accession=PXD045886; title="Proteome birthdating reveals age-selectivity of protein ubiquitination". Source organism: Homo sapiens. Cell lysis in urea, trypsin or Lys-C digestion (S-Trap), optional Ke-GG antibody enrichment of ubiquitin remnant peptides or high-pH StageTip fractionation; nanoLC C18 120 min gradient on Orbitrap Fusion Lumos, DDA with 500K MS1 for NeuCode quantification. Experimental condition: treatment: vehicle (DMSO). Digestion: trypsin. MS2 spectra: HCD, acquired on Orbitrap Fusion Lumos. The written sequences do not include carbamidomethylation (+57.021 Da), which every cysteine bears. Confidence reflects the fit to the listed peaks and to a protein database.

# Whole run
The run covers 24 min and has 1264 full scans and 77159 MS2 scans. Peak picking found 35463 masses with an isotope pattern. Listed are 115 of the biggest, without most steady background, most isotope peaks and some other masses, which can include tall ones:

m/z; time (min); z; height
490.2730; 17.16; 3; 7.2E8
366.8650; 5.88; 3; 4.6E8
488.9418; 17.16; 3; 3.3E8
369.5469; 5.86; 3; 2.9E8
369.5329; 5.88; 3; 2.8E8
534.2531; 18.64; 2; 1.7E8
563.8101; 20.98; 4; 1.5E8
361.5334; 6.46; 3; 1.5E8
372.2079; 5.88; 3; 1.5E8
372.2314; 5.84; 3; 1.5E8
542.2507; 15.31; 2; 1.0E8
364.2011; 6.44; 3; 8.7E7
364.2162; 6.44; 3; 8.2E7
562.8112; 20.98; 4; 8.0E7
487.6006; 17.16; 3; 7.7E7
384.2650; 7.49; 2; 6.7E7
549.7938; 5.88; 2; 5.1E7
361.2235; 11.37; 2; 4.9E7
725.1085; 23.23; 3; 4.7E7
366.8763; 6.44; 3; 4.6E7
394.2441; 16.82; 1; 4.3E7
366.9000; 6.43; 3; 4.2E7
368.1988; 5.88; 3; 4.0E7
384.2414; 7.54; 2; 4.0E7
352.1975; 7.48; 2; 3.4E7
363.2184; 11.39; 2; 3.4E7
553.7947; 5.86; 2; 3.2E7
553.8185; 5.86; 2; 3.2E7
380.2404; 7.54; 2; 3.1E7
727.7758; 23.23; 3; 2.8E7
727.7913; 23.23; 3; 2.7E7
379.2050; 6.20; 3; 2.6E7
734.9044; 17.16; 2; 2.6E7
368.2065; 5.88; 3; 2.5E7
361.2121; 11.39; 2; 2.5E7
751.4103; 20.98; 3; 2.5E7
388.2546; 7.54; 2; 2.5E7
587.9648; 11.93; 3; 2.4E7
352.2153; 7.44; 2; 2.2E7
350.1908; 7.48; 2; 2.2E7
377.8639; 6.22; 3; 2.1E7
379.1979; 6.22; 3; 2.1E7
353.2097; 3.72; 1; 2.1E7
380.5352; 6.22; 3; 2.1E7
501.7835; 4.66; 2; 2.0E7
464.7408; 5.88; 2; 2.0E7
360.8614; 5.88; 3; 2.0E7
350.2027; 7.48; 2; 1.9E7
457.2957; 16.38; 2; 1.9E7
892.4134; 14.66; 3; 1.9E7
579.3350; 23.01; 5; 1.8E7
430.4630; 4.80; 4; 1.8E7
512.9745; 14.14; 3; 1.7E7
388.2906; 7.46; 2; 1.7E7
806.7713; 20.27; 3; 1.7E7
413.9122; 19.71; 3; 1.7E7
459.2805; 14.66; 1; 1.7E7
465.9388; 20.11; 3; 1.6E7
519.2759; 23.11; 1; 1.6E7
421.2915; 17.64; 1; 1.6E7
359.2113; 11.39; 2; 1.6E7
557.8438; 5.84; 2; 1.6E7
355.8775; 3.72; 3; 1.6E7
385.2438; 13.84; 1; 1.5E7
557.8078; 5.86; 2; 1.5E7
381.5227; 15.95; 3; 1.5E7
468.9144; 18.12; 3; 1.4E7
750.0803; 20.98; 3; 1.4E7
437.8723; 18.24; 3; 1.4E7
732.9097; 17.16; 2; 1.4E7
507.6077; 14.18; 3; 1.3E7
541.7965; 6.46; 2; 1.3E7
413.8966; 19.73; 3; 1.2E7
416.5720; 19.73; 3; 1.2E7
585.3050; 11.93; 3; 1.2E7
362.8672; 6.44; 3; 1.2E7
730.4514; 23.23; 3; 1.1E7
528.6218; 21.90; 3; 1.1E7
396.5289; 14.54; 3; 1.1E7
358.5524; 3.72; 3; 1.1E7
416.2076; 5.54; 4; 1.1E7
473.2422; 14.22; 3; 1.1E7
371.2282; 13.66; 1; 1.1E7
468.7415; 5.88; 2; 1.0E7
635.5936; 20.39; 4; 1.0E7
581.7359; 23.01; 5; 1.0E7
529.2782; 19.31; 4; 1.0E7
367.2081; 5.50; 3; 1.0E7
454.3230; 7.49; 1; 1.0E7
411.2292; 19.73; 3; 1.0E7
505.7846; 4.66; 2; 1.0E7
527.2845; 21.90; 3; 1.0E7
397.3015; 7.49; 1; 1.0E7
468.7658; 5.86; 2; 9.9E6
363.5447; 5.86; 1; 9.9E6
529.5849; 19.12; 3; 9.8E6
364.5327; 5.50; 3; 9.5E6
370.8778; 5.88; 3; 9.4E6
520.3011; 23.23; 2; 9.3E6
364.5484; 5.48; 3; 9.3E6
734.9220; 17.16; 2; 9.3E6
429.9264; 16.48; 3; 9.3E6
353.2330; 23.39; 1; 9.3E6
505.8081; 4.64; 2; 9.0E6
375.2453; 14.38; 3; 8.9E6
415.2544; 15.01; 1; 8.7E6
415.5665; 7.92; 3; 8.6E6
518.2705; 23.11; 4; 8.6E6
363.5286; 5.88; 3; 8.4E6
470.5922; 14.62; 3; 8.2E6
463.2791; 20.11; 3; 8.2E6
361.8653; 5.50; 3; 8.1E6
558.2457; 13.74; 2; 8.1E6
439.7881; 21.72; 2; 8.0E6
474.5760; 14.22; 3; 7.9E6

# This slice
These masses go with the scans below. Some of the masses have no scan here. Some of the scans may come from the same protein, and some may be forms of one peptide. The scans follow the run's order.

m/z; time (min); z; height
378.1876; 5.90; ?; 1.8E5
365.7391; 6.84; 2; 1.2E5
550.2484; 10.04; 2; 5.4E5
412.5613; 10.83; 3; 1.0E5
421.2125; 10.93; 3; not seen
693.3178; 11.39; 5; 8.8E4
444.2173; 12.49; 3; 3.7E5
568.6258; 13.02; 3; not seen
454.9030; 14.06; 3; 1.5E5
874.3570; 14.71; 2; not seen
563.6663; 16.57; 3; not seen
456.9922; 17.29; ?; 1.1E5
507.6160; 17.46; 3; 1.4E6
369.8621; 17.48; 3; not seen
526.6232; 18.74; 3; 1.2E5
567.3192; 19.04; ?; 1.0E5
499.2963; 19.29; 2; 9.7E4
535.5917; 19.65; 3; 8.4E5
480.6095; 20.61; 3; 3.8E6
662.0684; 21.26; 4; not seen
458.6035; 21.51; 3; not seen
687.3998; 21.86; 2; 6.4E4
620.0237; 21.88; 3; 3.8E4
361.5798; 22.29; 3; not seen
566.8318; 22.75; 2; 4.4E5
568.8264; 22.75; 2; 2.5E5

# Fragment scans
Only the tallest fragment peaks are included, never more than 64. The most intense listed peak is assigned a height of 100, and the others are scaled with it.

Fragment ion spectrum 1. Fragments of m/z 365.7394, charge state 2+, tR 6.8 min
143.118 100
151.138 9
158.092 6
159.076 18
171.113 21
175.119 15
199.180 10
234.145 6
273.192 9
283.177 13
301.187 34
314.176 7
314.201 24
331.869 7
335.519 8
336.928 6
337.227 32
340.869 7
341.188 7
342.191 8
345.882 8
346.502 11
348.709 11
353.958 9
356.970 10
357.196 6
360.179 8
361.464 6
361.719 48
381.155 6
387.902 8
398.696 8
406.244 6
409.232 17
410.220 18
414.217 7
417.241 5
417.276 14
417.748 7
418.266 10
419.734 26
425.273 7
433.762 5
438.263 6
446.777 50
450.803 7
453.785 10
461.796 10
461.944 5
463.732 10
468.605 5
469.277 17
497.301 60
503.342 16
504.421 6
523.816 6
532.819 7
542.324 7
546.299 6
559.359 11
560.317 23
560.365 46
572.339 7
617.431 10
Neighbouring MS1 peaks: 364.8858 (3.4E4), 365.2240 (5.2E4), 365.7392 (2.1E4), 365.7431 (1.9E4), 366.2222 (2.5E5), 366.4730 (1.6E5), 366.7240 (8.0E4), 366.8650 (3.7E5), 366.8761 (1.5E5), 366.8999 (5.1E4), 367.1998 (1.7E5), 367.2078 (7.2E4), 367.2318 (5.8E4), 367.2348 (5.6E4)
Ranked matches:
1) LGGK(+4)GYK(+4) - 0.90
Source protein: Cathepsin D (CTSD, P07339)
Interpreted peaks: 143.118 -> a2+; 560.365 -> y5+; 314.201 -> y2+; 171.113 -> b2+; 503.342 -> y4+; 417.276 -> b5+; 151.138 -> y1+

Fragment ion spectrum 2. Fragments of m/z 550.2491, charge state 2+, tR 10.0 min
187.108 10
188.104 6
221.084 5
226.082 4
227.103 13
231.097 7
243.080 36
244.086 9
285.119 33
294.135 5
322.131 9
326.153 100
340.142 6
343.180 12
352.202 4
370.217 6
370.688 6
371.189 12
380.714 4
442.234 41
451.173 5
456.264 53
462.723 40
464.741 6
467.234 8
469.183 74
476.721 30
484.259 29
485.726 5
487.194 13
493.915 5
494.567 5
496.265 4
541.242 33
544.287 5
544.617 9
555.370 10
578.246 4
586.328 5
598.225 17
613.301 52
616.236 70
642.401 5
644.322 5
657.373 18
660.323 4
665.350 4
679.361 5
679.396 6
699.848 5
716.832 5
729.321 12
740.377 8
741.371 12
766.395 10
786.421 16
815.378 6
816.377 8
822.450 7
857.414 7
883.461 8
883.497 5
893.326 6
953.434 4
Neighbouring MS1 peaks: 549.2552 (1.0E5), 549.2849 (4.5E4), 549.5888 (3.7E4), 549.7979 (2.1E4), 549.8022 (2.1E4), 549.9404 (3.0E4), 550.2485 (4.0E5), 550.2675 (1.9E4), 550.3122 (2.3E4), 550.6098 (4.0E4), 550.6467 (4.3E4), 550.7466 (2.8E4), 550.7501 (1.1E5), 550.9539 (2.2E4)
Ranked matches: no confident match

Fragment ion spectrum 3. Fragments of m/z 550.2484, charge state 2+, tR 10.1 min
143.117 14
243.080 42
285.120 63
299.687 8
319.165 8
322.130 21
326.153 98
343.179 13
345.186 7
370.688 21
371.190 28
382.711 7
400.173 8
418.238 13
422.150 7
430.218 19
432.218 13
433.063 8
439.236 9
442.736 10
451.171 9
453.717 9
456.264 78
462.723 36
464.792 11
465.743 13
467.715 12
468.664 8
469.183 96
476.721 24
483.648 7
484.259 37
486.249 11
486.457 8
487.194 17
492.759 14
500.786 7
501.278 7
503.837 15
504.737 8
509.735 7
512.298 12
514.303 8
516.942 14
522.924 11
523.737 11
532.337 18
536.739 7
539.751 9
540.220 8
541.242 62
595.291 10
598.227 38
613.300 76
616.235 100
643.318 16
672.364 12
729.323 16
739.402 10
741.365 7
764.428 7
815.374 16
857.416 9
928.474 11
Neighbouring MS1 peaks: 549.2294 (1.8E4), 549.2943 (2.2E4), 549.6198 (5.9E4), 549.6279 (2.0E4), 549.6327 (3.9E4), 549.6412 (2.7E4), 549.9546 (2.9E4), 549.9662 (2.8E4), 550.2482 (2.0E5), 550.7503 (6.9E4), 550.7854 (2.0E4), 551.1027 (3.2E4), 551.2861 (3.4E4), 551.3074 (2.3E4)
Ranked matches: none found

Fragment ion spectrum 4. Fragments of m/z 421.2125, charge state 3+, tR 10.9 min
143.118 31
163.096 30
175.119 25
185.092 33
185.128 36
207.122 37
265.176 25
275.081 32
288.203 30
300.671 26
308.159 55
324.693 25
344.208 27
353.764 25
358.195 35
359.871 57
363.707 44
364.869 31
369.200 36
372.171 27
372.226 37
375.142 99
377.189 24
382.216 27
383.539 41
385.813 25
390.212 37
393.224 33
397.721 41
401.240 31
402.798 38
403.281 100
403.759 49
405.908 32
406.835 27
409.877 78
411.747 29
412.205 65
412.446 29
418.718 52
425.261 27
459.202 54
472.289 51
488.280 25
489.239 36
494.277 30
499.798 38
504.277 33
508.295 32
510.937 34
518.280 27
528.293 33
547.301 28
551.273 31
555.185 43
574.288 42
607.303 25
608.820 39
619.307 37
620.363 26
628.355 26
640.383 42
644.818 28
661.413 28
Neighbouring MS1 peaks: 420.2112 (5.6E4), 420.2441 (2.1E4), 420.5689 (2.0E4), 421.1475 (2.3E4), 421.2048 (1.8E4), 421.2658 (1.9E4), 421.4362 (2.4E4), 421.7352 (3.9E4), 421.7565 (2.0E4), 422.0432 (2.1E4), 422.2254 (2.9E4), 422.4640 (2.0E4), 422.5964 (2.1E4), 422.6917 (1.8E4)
Ranked matches:
1) NCLALADDKK(gg) - 0.70
2) NCLALADDK(gg)K - 0.20
Localization is not certain.
Source protein: Core histone macro-H2A.1 (MACROH2A1, O75367)
Interpreted peaks (top candidate): 459.202 -> b4+; 574.288 -> y9++; 372.226 -> y2-NH3+; 619.307 -> y4+; 504.277 -> y3+; 275.081 -> b2+; 494.277 -> y8++

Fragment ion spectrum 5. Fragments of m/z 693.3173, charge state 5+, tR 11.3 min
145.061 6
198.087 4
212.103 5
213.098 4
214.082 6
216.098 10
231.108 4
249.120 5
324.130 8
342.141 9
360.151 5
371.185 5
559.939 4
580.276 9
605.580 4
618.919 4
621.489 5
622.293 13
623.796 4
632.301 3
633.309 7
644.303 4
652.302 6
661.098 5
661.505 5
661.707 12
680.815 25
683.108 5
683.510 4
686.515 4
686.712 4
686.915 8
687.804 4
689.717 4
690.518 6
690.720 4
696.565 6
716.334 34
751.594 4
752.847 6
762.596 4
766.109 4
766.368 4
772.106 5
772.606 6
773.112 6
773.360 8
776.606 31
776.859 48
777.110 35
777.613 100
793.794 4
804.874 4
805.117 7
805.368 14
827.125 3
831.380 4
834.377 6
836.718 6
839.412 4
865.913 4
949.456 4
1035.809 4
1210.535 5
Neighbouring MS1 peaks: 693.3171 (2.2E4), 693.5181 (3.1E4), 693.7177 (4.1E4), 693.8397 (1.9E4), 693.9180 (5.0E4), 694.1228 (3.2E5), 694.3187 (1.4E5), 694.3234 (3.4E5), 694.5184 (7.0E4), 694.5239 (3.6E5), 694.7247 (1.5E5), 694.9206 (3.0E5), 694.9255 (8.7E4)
Ranked matches:
1) GSSQPNLSTSHSEQEYGK(gg)AGGSPASYHGSTSPR - 0.90
Source protein: Isoform 2 of Epsin-2 (EPN2, O95208-2) (or a close relative)
Interpreted peaks: 716.334 -> y15++; 680.815 -> y14++; 580.276 -> y11++; 342.141 -> b4-H2O+; 214.082 -> b3-H2O+; 145.061 -> b2+; 652.302 -> y13++; 360.151 -> b4+; 371.185 -> y7++; 865.913 -> y17++; 623.796 -> y12++; 689.717 -> precursor-H2O^5

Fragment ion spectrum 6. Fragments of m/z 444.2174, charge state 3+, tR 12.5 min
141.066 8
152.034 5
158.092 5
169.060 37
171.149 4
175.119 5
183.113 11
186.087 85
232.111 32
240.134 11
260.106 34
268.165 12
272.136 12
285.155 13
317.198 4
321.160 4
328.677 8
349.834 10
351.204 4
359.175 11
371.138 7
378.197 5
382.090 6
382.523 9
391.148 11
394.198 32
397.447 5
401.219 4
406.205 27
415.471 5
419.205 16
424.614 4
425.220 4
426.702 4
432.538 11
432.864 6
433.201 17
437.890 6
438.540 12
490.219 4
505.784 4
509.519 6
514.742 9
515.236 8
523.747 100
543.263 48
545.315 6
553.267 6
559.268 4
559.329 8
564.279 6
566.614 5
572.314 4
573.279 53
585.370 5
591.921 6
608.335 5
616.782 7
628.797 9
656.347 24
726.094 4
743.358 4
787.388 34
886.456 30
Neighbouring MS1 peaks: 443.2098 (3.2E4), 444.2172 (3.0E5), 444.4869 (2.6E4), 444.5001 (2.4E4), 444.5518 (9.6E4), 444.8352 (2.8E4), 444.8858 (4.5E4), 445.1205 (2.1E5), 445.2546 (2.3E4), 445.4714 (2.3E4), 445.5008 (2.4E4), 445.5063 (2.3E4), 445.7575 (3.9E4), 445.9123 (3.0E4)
Ranked matches:
1) GQVCVMIHSGSR - 0.99
Source protein: RNA-splicing ligase RtcB homolog (RTCB, Q9Y3I0)
Interpreted peaks: 523.747 -> y9++; 186.087 -> b2+; 573.279 -> y10++; 543.263 -> y5+; 169.060 -> b2-NH3+; 787.388 -> y7+; 260.106 -> internal-VC; 394.198 -> y7++; 232.111 -> internal-VC-CO; 886.456 -> y8+; 406.205 -> y4+; 656.347 -> y6+; 285.155 -> b3+; 438.540 -> precursor-NH3+++; 272.136 -> y5++; 359.175 -> internal-VCV; 391.148 -> internal-CVM; 628.797 -> y11-NH3++; 514.742 -> y9-H2O++; 382.523 -> y10+++; 515.236 -> y9-NH3++; 328.677 -> y6++; 564.279 -> y10-H2O++; 175.119 -> y1+; 158.092 -> a2+; 490.219 -> internal-VCVM

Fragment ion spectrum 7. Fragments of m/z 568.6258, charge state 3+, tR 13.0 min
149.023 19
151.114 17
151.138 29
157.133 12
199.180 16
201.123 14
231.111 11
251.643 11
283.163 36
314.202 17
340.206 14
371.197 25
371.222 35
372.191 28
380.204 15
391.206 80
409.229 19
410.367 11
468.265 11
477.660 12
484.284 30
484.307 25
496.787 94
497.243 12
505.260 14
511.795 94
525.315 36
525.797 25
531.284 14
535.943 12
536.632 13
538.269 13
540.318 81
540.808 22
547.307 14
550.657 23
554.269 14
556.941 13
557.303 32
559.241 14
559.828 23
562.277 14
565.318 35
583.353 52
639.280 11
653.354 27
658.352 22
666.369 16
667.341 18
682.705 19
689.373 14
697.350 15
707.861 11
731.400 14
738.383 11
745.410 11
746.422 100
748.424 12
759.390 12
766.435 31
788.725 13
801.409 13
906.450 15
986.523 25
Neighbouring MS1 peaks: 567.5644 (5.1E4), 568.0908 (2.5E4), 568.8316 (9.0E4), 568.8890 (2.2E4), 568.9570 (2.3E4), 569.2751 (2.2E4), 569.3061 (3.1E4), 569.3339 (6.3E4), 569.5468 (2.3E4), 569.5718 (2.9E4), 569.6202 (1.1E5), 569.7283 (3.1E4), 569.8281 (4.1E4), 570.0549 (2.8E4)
Ranked matches: unknown

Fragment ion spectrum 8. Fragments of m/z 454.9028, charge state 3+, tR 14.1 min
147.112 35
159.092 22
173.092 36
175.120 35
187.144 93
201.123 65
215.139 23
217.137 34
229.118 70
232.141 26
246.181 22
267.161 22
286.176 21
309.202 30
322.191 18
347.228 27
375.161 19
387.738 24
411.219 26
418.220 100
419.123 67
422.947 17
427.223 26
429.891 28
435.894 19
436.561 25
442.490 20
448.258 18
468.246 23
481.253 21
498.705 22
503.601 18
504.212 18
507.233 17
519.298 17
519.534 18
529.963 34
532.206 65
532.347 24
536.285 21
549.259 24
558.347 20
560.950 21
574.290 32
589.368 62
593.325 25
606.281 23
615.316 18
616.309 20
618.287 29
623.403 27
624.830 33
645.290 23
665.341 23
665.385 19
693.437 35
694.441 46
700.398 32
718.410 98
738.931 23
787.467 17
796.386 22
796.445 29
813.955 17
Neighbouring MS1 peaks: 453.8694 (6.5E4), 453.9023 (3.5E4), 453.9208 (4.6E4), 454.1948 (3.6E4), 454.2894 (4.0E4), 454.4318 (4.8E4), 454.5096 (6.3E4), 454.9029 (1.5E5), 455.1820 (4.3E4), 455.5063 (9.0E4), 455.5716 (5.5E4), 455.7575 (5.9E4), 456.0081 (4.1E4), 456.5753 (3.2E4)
Ranked matches:
1) CEELLEK(gg)TVK - 0.99
Source protein: Core histone macro-H2A.1 (MACROH2A1, O75367)
Interpreted peaks: 718.410 -> y5+; 419.123 -> b3+; 532.206 -> b4+; 589.368 -> y4+; 147.112 -> y1+; 700.398 -> y5-H2O+; 347.228 -> y3+; 593.325 -> y9-NH3++; 645.290 -> b5+; 246.181 -> y2+; 504.212 -> a4+

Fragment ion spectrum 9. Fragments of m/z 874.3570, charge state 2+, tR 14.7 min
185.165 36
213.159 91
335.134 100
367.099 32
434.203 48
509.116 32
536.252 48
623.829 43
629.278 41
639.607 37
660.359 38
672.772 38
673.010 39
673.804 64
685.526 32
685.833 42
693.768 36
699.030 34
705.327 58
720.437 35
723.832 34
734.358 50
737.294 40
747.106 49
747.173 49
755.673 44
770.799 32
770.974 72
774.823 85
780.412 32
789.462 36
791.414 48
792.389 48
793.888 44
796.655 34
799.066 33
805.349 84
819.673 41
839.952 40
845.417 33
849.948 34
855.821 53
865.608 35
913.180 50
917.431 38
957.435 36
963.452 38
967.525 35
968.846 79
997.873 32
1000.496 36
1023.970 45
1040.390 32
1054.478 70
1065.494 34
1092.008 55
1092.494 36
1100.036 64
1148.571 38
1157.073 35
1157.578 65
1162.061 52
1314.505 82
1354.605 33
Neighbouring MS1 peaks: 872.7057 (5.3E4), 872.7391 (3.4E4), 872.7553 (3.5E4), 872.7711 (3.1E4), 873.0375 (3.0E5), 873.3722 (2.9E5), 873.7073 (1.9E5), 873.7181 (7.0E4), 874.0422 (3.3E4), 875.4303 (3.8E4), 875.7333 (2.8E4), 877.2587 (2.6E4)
Ranked matches: none found

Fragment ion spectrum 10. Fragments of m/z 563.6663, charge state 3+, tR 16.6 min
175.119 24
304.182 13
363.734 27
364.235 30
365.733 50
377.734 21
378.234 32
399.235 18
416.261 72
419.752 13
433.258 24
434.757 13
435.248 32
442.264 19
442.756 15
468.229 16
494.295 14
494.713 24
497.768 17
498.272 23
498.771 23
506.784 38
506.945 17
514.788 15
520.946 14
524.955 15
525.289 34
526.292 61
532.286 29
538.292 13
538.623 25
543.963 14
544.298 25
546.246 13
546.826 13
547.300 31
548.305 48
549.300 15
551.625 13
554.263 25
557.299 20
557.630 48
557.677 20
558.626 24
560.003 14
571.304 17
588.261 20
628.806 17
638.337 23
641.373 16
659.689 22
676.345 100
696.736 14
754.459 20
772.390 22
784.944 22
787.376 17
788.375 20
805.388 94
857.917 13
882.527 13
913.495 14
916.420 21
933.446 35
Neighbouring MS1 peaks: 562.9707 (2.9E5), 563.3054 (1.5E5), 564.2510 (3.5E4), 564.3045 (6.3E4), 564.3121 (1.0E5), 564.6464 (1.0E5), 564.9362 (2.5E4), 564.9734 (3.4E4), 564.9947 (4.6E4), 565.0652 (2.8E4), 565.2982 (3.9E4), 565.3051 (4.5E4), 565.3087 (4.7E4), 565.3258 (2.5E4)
Ranked matches: no confident match

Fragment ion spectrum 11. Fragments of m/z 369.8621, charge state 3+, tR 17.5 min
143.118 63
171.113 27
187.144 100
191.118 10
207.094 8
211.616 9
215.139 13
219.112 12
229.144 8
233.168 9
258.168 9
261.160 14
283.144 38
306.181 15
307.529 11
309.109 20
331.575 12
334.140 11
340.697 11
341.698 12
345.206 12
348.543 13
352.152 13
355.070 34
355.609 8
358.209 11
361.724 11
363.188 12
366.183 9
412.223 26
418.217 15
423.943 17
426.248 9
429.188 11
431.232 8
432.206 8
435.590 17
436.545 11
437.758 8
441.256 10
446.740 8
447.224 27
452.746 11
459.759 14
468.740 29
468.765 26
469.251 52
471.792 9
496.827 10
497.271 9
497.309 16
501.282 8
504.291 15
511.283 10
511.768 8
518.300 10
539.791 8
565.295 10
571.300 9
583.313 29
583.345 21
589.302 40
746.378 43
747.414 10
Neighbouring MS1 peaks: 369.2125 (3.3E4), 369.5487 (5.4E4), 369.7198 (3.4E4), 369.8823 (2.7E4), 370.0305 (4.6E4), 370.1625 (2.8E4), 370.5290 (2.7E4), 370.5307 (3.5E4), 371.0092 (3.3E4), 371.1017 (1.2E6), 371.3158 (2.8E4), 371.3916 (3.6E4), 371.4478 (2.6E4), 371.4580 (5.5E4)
Ranked matches:
1) TLFYGSFHK(+8) - 0.25
2) something unlisted - 0.75
Source protein: Collagen alpha-1(XII) chain (COL12A1, Q99715), if the peptide is right
Interpreted peaks: 187.144 -> a2+; 746.378 -> y6+; 583.313 -> y5+; 447.224 -> y7++; 215.139 -> b2+; 429.188 -> internal-GSFH; 565.295 -> y5-H2O+; 211.616 -> y3-NH3++

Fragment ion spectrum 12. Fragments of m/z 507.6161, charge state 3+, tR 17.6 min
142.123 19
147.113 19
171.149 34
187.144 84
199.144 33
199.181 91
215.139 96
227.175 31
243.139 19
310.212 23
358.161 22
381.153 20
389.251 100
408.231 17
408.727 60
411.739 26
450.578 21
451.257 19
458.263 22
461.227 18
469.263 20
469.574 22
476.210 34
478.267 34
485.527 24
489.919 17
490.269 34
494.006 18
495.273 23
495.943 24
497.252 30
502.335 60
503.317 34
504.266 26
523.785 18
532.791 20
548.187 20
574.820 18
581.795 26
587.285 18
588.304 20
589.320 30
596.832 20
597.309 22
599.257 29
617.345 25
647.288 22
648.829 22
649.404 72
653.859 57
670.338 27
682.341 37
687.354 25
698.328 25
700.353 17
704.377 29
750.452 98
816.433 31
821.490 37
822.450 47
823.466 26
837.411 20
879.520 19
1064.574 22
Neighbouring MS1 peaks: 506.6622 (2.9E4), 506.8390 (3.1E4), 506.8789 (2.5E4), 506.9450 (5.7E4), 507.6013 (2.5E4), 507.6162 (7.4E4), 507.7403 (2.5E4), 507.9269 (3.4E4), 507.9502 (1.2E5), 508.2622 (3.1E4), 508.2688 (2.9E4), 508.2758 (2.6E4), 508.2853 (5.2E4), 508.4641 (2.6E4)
Ranked matches:
1) LTLEDQATFIK(gg)K - 0.98
Source protein: Dystroglycan 1 (DAG1, Q14118)
Interpreted peaks: 389.251 -> y2+; 750.452 -> y5+; 215.139 -> b2+; 187.144 -> a2+; 649.404 -> y4+; 502.335 -> y3+; 653.859 -> y10++; 682.341 -> b6-H2O+; 821.490 -> y6+; 704.377 -> y11++; 310.212 -> b3-H2O+; 1064.574 -> y8+; 597.309 -> y9++; 358.161 -> internal-LED; 588.304 -> y9-H2O++; 532.791 -> y8++; 147.113 -> y1+; 523.785 -> y8-H2O++; 700.353 -> b6+

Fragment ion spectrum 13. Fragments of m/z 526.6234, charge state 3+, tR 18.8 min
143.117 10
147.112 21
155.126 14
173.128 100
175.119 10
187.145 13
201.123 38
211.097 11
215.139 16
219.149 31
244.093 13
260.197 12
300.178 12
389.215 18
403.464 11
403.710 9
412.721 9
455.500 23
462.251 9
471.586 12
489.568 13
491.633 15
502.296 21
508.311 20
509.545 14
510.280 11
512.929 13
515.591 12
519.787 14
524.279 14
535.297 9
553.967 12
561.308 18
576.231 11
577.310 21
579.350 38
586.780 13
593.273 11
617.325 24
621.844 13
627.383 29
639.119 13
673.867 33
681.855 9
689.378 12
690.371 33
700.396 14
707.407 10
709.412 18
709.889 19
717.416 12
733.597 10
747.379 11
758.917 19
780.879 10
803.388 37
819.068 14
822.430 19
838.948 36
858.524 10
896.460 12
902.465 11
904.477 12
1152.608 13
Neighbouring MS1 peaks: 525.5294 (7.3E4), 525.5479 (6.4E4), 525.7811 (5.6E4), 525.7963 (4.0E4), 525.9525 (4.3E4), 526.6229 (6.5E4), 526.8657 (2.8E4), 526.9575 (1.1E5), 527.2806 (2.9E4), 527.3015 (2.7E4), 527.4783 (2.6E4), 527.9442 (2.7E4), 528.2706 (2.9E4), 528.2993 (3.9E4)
Ranked matches:
1) GK(gg)LTLEDQATFIK - 0.99
Source protein: Dystroglycan 1 (DAG1, Q14118)
Interpreted peaks: 579.350 -> y5+; 627.383 -> b5+; 147.112 -> y1+; 508.311 -> y4+; 822.430 -> y7+; 260.197 -> y2+; 707.407 -> y6+

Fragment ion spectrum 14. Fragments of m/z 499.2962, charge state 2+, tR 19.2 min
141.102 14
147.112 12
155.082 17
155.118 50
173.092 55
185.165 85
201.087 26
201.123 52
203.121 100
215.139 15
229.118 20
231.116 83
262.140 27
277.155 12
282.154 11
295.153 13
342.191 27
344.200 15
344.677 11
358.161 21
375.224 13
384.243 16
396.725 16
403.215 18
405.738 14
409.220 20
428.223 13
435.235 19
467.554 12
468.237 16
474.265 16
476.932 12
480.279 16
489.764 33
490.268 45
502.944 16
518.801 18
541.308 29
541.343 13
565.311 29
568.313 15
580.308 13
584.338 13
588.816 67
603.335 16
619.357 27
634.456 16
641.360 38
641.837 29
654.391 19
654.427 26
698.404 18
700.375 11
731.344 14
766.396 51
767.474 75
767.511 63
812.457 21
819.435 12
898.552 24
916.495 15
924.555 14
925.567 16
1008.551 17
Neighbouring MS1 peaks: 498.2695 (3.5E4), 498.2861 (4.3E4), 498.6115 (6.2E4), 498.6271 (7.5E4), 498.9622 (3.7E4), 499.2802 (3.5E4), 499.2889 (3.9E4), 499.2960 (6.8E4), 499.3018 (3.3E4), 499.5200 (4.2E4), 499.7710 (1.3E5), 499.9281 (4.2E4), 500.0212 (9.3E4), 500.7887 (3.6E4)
Ranked matches:
1) VMILITDGK(+8) - 0.98
Source protein: Collagen alpha-1(XII) chain (COL12A1, Q99715)
Interpreted peaks: 203.121 -> a2+; 231.116 -> b2+; 767.474 -> y7+; 541.308 -> y5+; 654.391 -> y6+; 384.243 -> y7++; 344.200 -> b3+; 428.223 -> y4+

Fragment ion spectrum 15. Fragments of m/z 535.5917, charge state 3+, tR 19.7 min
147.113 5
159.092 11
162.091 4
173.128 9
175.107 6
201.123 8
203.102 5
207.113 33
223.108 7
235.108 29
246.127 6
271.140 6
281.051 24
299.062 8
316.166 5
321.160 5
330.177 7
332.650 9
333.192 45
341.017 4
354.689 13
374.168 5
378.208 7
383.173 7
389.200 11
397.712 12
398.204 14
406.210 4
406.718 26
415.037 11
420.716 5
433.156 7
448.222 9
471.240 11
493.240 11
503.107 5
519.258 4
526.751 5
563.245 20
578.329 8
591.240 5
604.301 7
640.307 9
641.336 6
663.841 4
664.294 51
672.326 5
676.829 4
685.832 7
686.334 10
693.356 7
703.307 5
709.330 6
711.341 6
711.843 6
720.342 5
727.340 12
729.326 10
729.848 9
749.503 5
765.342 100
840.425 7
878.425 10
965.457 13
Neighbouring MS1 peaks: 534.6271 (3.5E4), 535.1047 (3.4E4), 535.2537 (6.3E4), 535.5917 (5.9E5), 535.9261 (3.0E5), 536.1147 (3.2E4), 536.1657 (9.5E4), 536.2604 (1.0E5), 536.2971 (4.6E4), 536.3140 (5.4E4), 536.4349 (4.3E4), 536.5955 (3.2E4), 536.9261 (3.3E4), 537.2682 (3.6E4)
Ranked matches:
1) FSYK(gg)SITTDDWK - 0.99
Source protein: Leukotriene A-4 hydrolase (LTA4H, P09960)
Interpreted peaks: 765.342 -> y6+; 664.294 -> y5+; 333.192 -> y2+; 207.113 -> a2+; 235.108 -> b2+; 563.245 -> y4+; 965.457 -> y8+; 727.340 -> b5+; 493.240 -> internal-SYK(gg); 159.092 -> W immonium; 471.240 -> b7++; 878.425 -> y7+; 686.334 -> y10++ isotope; 332.650 -> y5++; 173.128 -> internal-SI-CO; 640.307 -> b4+; 448.222 -> y3+; 201.123 -> internal-SI; 383.173 -> y6++; 840.425 -> b6+; 433.156 -> internal-TTDD; 330.177 -> internal-K(gg)S; 685.832 -> y10++; 604.301 -> y9++; 709.330 -> b5-H2O+; 175.107 -> internal-TT-CO; 374.168 -> y6-H2O++; 147.113 -> y1+; 720.342 -> y11-H2O++; 316.166 -> y2-NH3+; 203.102 -> internal-TT; 420.716 -> b6++; 676.829 -> y10-H2O++; 406.210 -> internal-YK(gg)

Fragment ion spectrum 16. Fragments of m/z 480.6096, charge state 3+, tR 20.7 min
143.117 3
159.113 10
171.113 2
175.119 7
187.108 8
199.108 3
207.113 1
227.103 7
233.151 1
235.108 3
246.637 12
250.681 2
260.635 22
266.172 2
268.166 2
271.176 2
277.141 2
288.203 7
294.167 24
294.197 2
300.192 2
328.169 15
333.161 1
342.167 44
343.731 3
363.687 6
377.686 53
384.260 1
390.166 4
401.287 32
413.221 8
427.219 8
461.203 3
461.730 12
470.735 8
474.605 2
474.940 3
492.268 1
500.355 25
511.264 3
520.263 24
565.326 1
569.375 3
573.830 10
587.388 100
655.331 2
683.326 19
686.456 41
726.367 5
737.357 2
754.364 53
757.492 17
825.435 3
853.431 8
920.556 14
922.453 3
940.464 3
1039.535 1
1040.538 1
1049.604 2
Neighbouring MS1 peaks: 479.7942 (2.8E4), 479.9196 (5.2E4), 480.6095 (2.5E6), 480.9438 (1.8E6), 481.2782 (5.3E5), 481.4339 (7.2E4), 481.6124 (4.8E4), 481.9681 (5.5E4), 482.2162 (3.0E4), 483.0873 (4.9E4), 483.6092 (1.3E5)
Ranked matches:
1) RHPEYAVSVLLR - 0.99
Source protein: Albumin (ALB, P02769, Bos taurus), a common contaminant
Interpreted peaks: 587.388 -> y5+; 754.364 -> b6+; 377.686 -> b6++; 342.167 -> b5++; 686.456 -> y6+; 401.287 -> y3+; 500.355 -> y4+; 294.167 -> b2+; 520.263 -> b4+; 260.635 -> b4++; 683.326 -> b5+; 757.492 -> y7+; 920.556 -> y8+; 461.730 -> b8-H2O++; 573.830 -> y10++; 853.431 -> b7+; 187.108 -> b3-H2O++; 427.219 -> b7++; 470.735 -> b8++; 288.203 -> y2+; 227.103 -> internal-PE; 175.119 -> y1+; 726.367 -> a6+; 390.166 -> internal-PEY; 511.264 -> b9-H2O++; 922.453 -> b8-H2O+; 343.731 -> y6++; 143.117 -> internal-AV-CO; 235.108 -> internal-YA; 940.464 -> b8+; 474.940 -> precursor-H2O+++ isotope; 199.108 -> internal-PE-CO; 825.435 -> a7+; 461.203 -> internal-PEYA; 569.375 -> y5-H2O+; 655.331 -> a5+; 266.172 -> a2+; 277.141 -> b2-NH3+; 171.113 -> internal-AV; 271.176 -> y2-NH3+; 1049.604 -> y9+; 250.681 -> y4++; 294.197 -> y5++; 474.605 -> precursor-H2O+++; 300.192 -> internal-SVL; 333.161 -> b5-H2O++; 492.268 -> a4+; 384.260 -> y3-NH3+; 1040.538 -> b9+ isotope; 1039.535 -> b9+; 207.113 -> internal-YA-CO

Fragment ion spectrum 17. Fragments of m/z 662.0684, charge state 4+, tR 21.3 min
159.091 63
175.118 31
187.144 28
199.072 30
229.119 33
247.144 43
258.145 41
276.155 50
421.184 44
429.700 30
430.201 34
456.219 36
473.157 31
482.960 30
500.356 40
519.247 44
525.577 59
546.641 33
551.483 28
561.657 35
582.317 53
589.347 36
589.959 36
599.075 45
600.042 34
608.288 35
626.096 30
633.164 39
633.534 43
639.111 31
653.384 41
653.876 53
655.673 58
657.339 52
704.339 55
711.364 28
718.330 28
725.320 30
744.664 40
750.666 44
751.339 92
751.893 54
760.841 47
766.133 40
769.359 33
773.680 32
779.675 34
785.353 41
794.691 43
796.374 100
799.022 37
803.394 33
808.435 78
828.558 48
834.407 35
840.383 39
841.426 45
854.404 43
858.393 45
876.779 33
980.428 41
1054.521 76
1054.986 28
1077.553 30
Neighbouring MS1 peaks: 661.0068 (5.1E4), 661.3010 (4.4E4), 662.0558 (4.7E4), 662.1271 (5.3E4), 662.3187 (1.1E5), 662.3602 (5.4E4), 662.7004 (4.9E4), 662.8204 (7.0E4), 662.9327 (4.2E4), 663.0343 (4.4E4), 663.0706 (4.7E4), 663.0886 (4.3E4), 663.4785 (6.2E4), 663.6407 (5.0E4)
Ranked matches:
1) FVIHCNSPVWGADK(gg)CEELLEK - 0.55
2) FVIHCNSPVWGADKCEELLEK(gg) - 0.05
3) something unlisted - 0.40
Localization is not certain.
Source protein: Core histone macro-H2A.1 (MACROH2A1, O75367), if the peptide is right
Interpreted peaks (top candidate): 796.374 -> y12++; 1054.521 -> b9+; 159.091 -> W immonium; 276.155 -> y2+; 858.393 -> b7+; 421.184 -> b7-NH3++; 519.247 -> b9-NH3++; 854.404 -> b14-H2O++; 247.144 -> b2+; 258.145 -> y2-H2O+; 840.383 -> b7-H2O+; 429.700 -> b7++

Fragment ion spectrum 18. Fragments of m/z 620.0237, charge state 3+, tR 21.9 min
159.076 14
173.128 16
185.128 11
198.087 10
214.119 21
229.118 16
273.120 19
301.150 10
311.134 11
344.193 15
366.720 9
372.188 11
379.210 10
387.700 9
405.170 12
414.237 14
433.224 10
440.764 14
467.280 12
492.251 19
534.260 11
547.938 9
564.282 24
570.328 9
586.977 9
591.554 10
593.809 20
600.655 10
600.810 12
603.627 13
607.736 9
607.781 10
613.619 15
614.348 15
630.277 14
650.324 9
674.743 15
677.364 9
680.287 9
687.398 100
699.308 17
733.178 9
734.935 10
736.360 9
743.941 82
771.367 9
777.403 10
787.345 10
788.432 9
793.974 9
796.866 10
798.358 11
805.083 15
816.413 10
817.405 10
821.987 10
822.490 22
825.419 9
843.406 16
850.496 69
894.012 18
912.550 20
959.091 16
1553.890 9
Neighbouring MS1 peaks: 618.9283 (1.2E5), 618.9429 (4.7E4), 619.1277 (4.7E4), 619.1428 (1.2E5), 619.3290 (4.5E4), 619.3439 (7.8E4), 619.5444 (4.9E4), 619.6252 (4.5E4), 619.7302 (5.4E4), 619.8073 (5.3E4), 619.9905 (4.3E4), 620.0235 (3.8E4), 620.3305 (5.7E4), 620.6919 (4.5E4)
Ranked matches:
1) ASGGVLPNIHPELLAKK(gg) - 0.70
2) ASGGVLPNIHPELLAK(gg)K - 0.20
Localization is not certain.
Source protein: Core histone macro-H2A.1 (MACROH2A1, O75367)
Interpreted peaks (top candidate): 687.398 -> y11++; 743.941 -> y12++; 850.496 -> y15++; 214.119 -> internal-GGV; 912.550 -> y7+; 273.120 -> b4+; 894.012 -> y16++; 344.193 -> a5+; 614.348 -> precursor-NH3+++; 159.076 -> b2+; 372.188 -> b5+; 301.150 -> internal-SGGV; 198.087 -> b3-H2O+; 821.987 -> y14++; 734.935 -> y12-H2O++

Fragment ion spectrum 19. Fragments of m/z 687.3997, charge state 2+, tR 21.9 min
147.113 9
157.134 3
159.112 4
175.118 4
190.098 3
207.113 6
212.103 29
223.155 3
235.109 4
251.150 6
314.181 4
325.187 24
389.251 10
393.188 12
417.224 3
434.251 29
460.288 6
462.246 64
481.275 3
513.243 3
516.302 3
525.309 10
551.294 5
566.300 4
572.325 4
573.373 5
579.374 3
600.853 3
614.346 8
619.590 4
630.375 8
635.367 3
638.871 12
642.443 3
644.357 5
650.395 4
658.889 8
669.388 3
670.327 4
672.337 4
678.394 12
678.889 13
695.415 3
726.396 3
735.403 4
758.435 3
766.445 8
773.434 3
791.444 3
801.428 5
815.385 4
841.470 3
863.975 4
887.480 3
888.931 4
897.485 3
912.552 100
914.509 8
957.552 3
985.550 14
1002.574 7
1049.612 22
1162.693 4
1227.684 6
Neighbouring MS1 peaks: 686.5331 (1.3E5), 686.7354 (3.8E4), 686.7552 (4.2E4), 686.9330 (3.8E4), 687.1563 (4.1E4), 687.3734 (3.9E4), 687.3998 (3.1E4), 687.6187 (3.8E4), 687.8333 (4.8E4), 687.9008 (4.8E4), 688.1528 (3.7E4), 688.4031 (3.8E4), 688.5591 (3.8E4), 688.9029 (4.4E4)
Ranked matches:
1) PNIHPELLAK(gg)K - 0.99
Source protein: Core histone macro-H2A.1 (MACROH2A1, O75367)
Interpreted peaks: 912.552 -> y7+; 462.246 -> b4+; 212.103 -> b2+; 434.251 -> a4+; 325.187 -> b3+; 1049.612 -> y8+; 985.550 -> b9+; 678.889 -> precursor-NH3++; 638.871 -> y10++; 678.394 -> precursor-H2O++; 389.251 -> y2+; 525.309 -> y8++; 147.113 -> y1+; 614.346 -> b10++; 914.509 -> b8+; 766.445 -> internal-PELLAK(gg); 1227.684 -> b10+; 460.288 -> y3+; 251.150 -> internal-IH; 573.373 -> y4+; 801.428 -> b7+; 1162.693 -> y9+; 670.327 -> b6-H2O+; 314.181 -> internal-AK(gg); 957.552 -> a9+; 223.155 -> internal-IH-CO; 897.485 -> b8-NH3+; 773.434 -> a7+; 516.302 -> y8-H2O++

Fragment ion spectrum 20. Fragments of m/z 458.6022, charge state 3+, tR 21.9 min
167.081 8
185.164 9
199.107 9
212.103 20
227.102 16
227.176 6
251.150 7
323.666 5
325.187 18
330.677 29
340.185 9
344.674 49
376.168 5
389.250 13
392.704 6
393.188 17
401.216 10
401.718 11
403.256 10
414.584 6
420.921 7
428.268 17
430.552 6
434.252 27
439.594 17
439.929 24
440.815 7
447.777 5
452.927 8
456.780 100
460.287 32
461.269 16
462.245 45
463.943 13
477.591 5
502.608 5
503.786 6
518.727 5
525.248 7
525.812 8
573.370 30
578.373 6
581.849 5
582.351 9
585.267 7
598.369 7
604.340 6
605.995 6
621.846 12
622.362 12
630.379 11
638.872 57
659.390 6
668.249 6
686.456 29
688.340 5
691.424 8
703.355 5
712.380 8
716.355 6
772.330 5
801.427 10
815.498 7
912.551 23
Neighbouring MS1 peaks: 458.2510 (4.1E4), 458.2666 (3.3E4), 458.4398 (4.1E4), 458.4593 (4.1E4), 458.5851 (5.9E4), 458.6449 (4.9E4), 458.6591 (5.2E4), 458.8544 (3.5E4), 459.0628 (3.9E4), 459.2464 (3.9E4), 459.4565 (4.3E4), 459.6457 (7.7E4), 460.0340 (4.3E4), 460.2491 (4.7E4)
The same neutral mass as scan 19, in a different charge state and at about the same time. The peaks in common include scan 19's b3+, b4+, b7+, y2+, y3+, y4+, y7+ and y10++.
Ranked matches:
1) PNIHPELLAK(gg)K - 0.75
2) PNIHPELLAKK(gg) - 0.20
Localization is not certain.
Source protein: Core histone macro-H2A.1 (MACROH2A1, O75367)
Interpreted peaks (top candidate): 456.780 -> y7++; 638.872 -> y10++; 344.674 -> b6++; 462.245 -> b4+; 460.287 -> y3+; 573.370 -> y4+; 686.456 -> y5+; 434.252 -> a4+; 912.551 -> y7+; 212.103 -> b2+; 325.187 -> b3+; 227.102 -> internal-PE; 389.250 -> y2+; 801.427 -> b7+; 401.216 -> b7++; 199.107 -> internal-PE-CO; 340.185 -> internal-PEL; 452.927 -> precursor-NH3+++; 815.498 -> y6+; 251.150 -> internal-IH; 392.704 -> b7-NH3++; 227.176 -> internal-LL; 581.849 -> y9++; 447.777 -> y7-H2O++; 688.340 -> b6+

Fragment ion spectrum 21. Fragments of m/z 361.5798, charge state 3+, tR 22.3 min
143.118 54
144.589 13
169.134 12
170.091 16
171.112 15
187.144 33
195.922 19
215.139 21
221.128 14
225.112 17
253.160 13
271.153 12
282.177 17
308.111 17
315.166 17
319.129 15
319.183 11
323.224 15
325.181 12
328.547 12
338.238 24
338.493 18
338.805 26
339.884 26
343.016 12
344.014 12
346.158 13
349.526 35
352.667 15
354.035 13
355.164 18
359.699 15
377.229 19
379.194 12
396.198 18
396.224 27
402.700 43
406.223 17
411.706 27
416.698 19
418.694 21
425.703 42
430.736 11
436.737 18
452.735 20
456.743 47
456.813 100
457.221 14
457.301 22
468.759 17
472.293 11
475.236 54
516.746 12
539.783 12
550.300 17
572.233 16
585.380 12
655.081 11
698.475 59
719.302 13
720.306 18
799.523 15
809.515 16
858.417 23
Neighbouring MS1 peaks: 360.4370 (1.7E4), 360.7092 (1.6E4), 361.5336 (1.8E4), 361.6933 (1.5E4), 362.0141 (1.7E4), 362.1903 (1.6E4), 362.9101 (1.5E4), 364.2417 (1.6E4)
Ranked matches: no peptide assigned

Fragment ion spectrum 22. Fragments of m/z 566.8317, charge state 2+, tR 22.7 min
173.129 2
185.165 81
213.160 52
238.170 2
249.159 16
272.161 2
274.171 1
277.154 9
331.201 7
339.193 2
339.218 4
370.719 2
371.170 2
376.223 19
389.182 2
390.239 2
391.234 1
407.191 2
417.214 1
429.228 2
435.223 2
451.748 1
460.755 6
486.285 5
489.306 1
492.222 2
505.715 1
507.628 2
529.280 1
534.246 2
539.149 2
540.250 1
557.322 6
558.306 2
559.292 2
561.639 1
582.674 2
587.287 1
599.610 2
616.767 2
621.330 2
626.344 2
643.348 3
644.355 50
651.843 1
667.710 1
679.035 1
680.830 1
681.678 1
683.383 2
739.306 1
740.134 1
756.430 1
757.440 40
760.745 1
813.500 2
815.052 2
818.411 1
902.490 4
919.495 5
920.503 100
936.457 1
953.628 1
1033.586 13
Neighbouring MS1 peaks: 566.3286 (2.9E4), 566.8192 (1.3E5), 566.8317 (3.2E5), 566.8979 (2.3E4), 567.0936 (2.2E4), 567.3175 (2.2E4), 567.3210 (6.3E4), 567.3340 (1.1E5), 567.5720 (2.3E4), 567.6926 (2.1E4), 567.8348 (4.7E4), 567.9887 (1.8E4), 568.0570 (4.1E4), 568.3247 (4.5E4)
Ranked matches:
1) VLYLSAFTSK(+4) - 0.99
Source protein: Thy-1 membrane glycoprotein (THY1, P04216)
Interpreted peaks: 920.503 -> y8+; 185.165 -> a2+; 213.160 -> b2+; 644.355 -> y6+; 757.440 -> y7+; 376.223 -> b3+; 249.159 -> internal-LY-CO; 1033.586 -> y9+; 277.154 -> internal-LY; 557.322 -> y5+; 460.755 -> y8++; 486.285 -> y4+; 339.218 -> y3+; 902.490 -> y8-H2O+; 238.170 -> y2+; 390.239 -> internal-LYL; 626.344 -> y6-H2O+; 272.161 -> internal-LSA; 435.223 -> internal-YLSA; 407.191 -> internal-SAFT; 451.748 -> y8-H2O++; 489.306 -> b4+

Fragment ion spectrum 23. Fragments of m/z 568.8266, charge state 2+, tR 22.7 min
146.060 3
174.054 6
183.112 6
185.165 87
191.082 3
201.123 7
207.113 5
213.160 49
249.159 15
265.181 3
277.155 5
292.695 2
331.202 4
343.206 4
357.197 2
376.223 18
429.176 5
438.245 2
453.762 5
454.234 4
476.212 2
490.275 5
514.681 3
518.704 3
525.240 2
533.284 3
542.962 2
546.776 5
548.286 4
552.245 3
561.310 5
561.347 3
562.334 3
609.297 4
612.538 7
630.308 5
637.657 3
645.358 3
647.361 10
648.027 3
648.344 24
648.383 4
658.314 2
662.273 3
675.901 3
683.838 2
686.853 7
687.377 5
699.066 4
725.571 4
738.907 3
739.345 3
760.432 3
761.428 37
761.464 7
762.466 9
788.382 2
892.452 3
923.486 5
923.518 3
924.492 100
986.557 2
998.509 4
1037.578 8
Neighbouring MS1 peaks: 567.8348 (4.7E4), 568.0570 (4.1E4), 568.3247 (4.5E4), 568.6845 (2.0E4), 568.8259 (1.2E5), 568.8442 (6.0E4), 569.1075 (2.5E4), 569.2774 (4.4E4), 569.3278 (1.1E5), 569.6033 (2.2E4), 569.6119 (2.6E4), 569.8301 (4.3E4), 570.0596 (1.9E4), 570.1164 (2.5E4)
Relative to scan 22, this peptide measures about 3.99 Da heavier. The peaks in common include scan 22's b2+ and b3+. Moved by the same mass: scan 22's y3+ to 343.206, y4+ to 490.275, y5+ to 561.310, y6+ to 648.344, y7+ to 761.428.
Ranked matches:
1) VLYLSAFTSK(+8) - 0.99
Source protein: Thy-1 membrane glycoprotein (THY1, P04216)
Interpreted peaks: 924.492 -> y8+; 185.165 -> a2+; 213.160 -> b2+; 761.428 -> y7+; 648.344 -> y6+; 376.223 -> b3+; 249.159 -> internal-LY-CO; 1037.578 -> y9+; 201.123 -> internal-LS; 183.112 -> internal-LS-H2O; 277.155 -> internal-LY; 561.310 -> y5+; 490.275 -> y4+; 343.206 -> y3+; 454.234 -> y8-NH3++

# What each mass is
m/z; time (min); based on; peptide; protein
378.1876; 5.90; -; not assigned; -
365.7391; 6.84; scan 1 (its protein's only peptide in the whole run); LGGK(+4)GYK(+4); CTSD (rests on one peptide)
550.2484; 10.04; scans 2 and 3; not assigned; -
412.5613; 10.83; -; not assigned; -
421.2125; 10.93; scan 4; NCLALADDKK(gg) (site uncertain); MACROH2A1
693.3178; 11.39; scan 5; GSSQPNLSTSHSEQEYGK(gg)AGGSPASYHGSTSPR; EPN2 (or a close relative)
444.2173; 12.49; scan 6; GQVCVMIHSGSR; RTCB
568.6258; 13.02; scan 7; not assigned; -
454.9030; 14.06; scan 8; CEELLEK(gg)TVK; MACROH2A1
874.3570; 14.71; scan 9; not assigned; -
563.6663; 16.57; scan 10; not assigned; -
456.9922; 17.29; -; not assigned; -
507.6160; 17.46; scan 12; LTLEDQATFIK(gg)K; DAG1
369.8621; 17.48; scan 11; TLFYGSFHK(+8) (only a guess); COL12A1, if the peptide is right
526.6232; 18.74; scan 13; GK(gg)LTLEDQATFIK; DAG1
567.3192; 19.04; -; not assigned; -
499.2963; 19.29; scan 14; VMILITDGK(+8); COL12A1
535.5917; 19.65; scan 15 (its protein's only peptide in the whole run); FSYK(gg)SITTDDWK; LTA4H (rests on one peptide)
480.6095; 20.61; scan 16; RHPEYAVSVLLR; ALB of Bos taurus, a contaminant
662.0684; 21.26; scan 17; FVIHCNSPVWGADK(gg)CEELLEK (uncertain); MACROH2A1, if the peptide is right
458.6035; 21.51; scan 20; PNIHPELLAK(gg)K (site uncertain); MACROH2A1
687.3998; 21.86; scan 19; PNIHPELLAK(gg)K; MACROH2A1
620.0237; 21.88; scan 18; ASGGVLPNIHPELLAKK(gg) (site uncertain); MACROH2A1
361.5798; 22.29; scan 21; not assigned; -
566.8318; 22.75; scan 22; VLYLSAFTSK(+4); THY1
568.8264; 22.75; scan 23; VLYLSAFTSK(+8); THY1

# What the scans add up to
- Scans 4, 8, 18, 19 and 20: 4 peptides of Core histone macro-H2A.1 (MACROH2A1, O75367). These scans cover residues 101-117 and 283-302 of its 369 residues. Scan 17 may belong here too.
- Scans 12 and 13: 2 peptides of Dystroglycan 1 (DAG1, Q14118). These scans cover residues 781-794 of its 895 residues.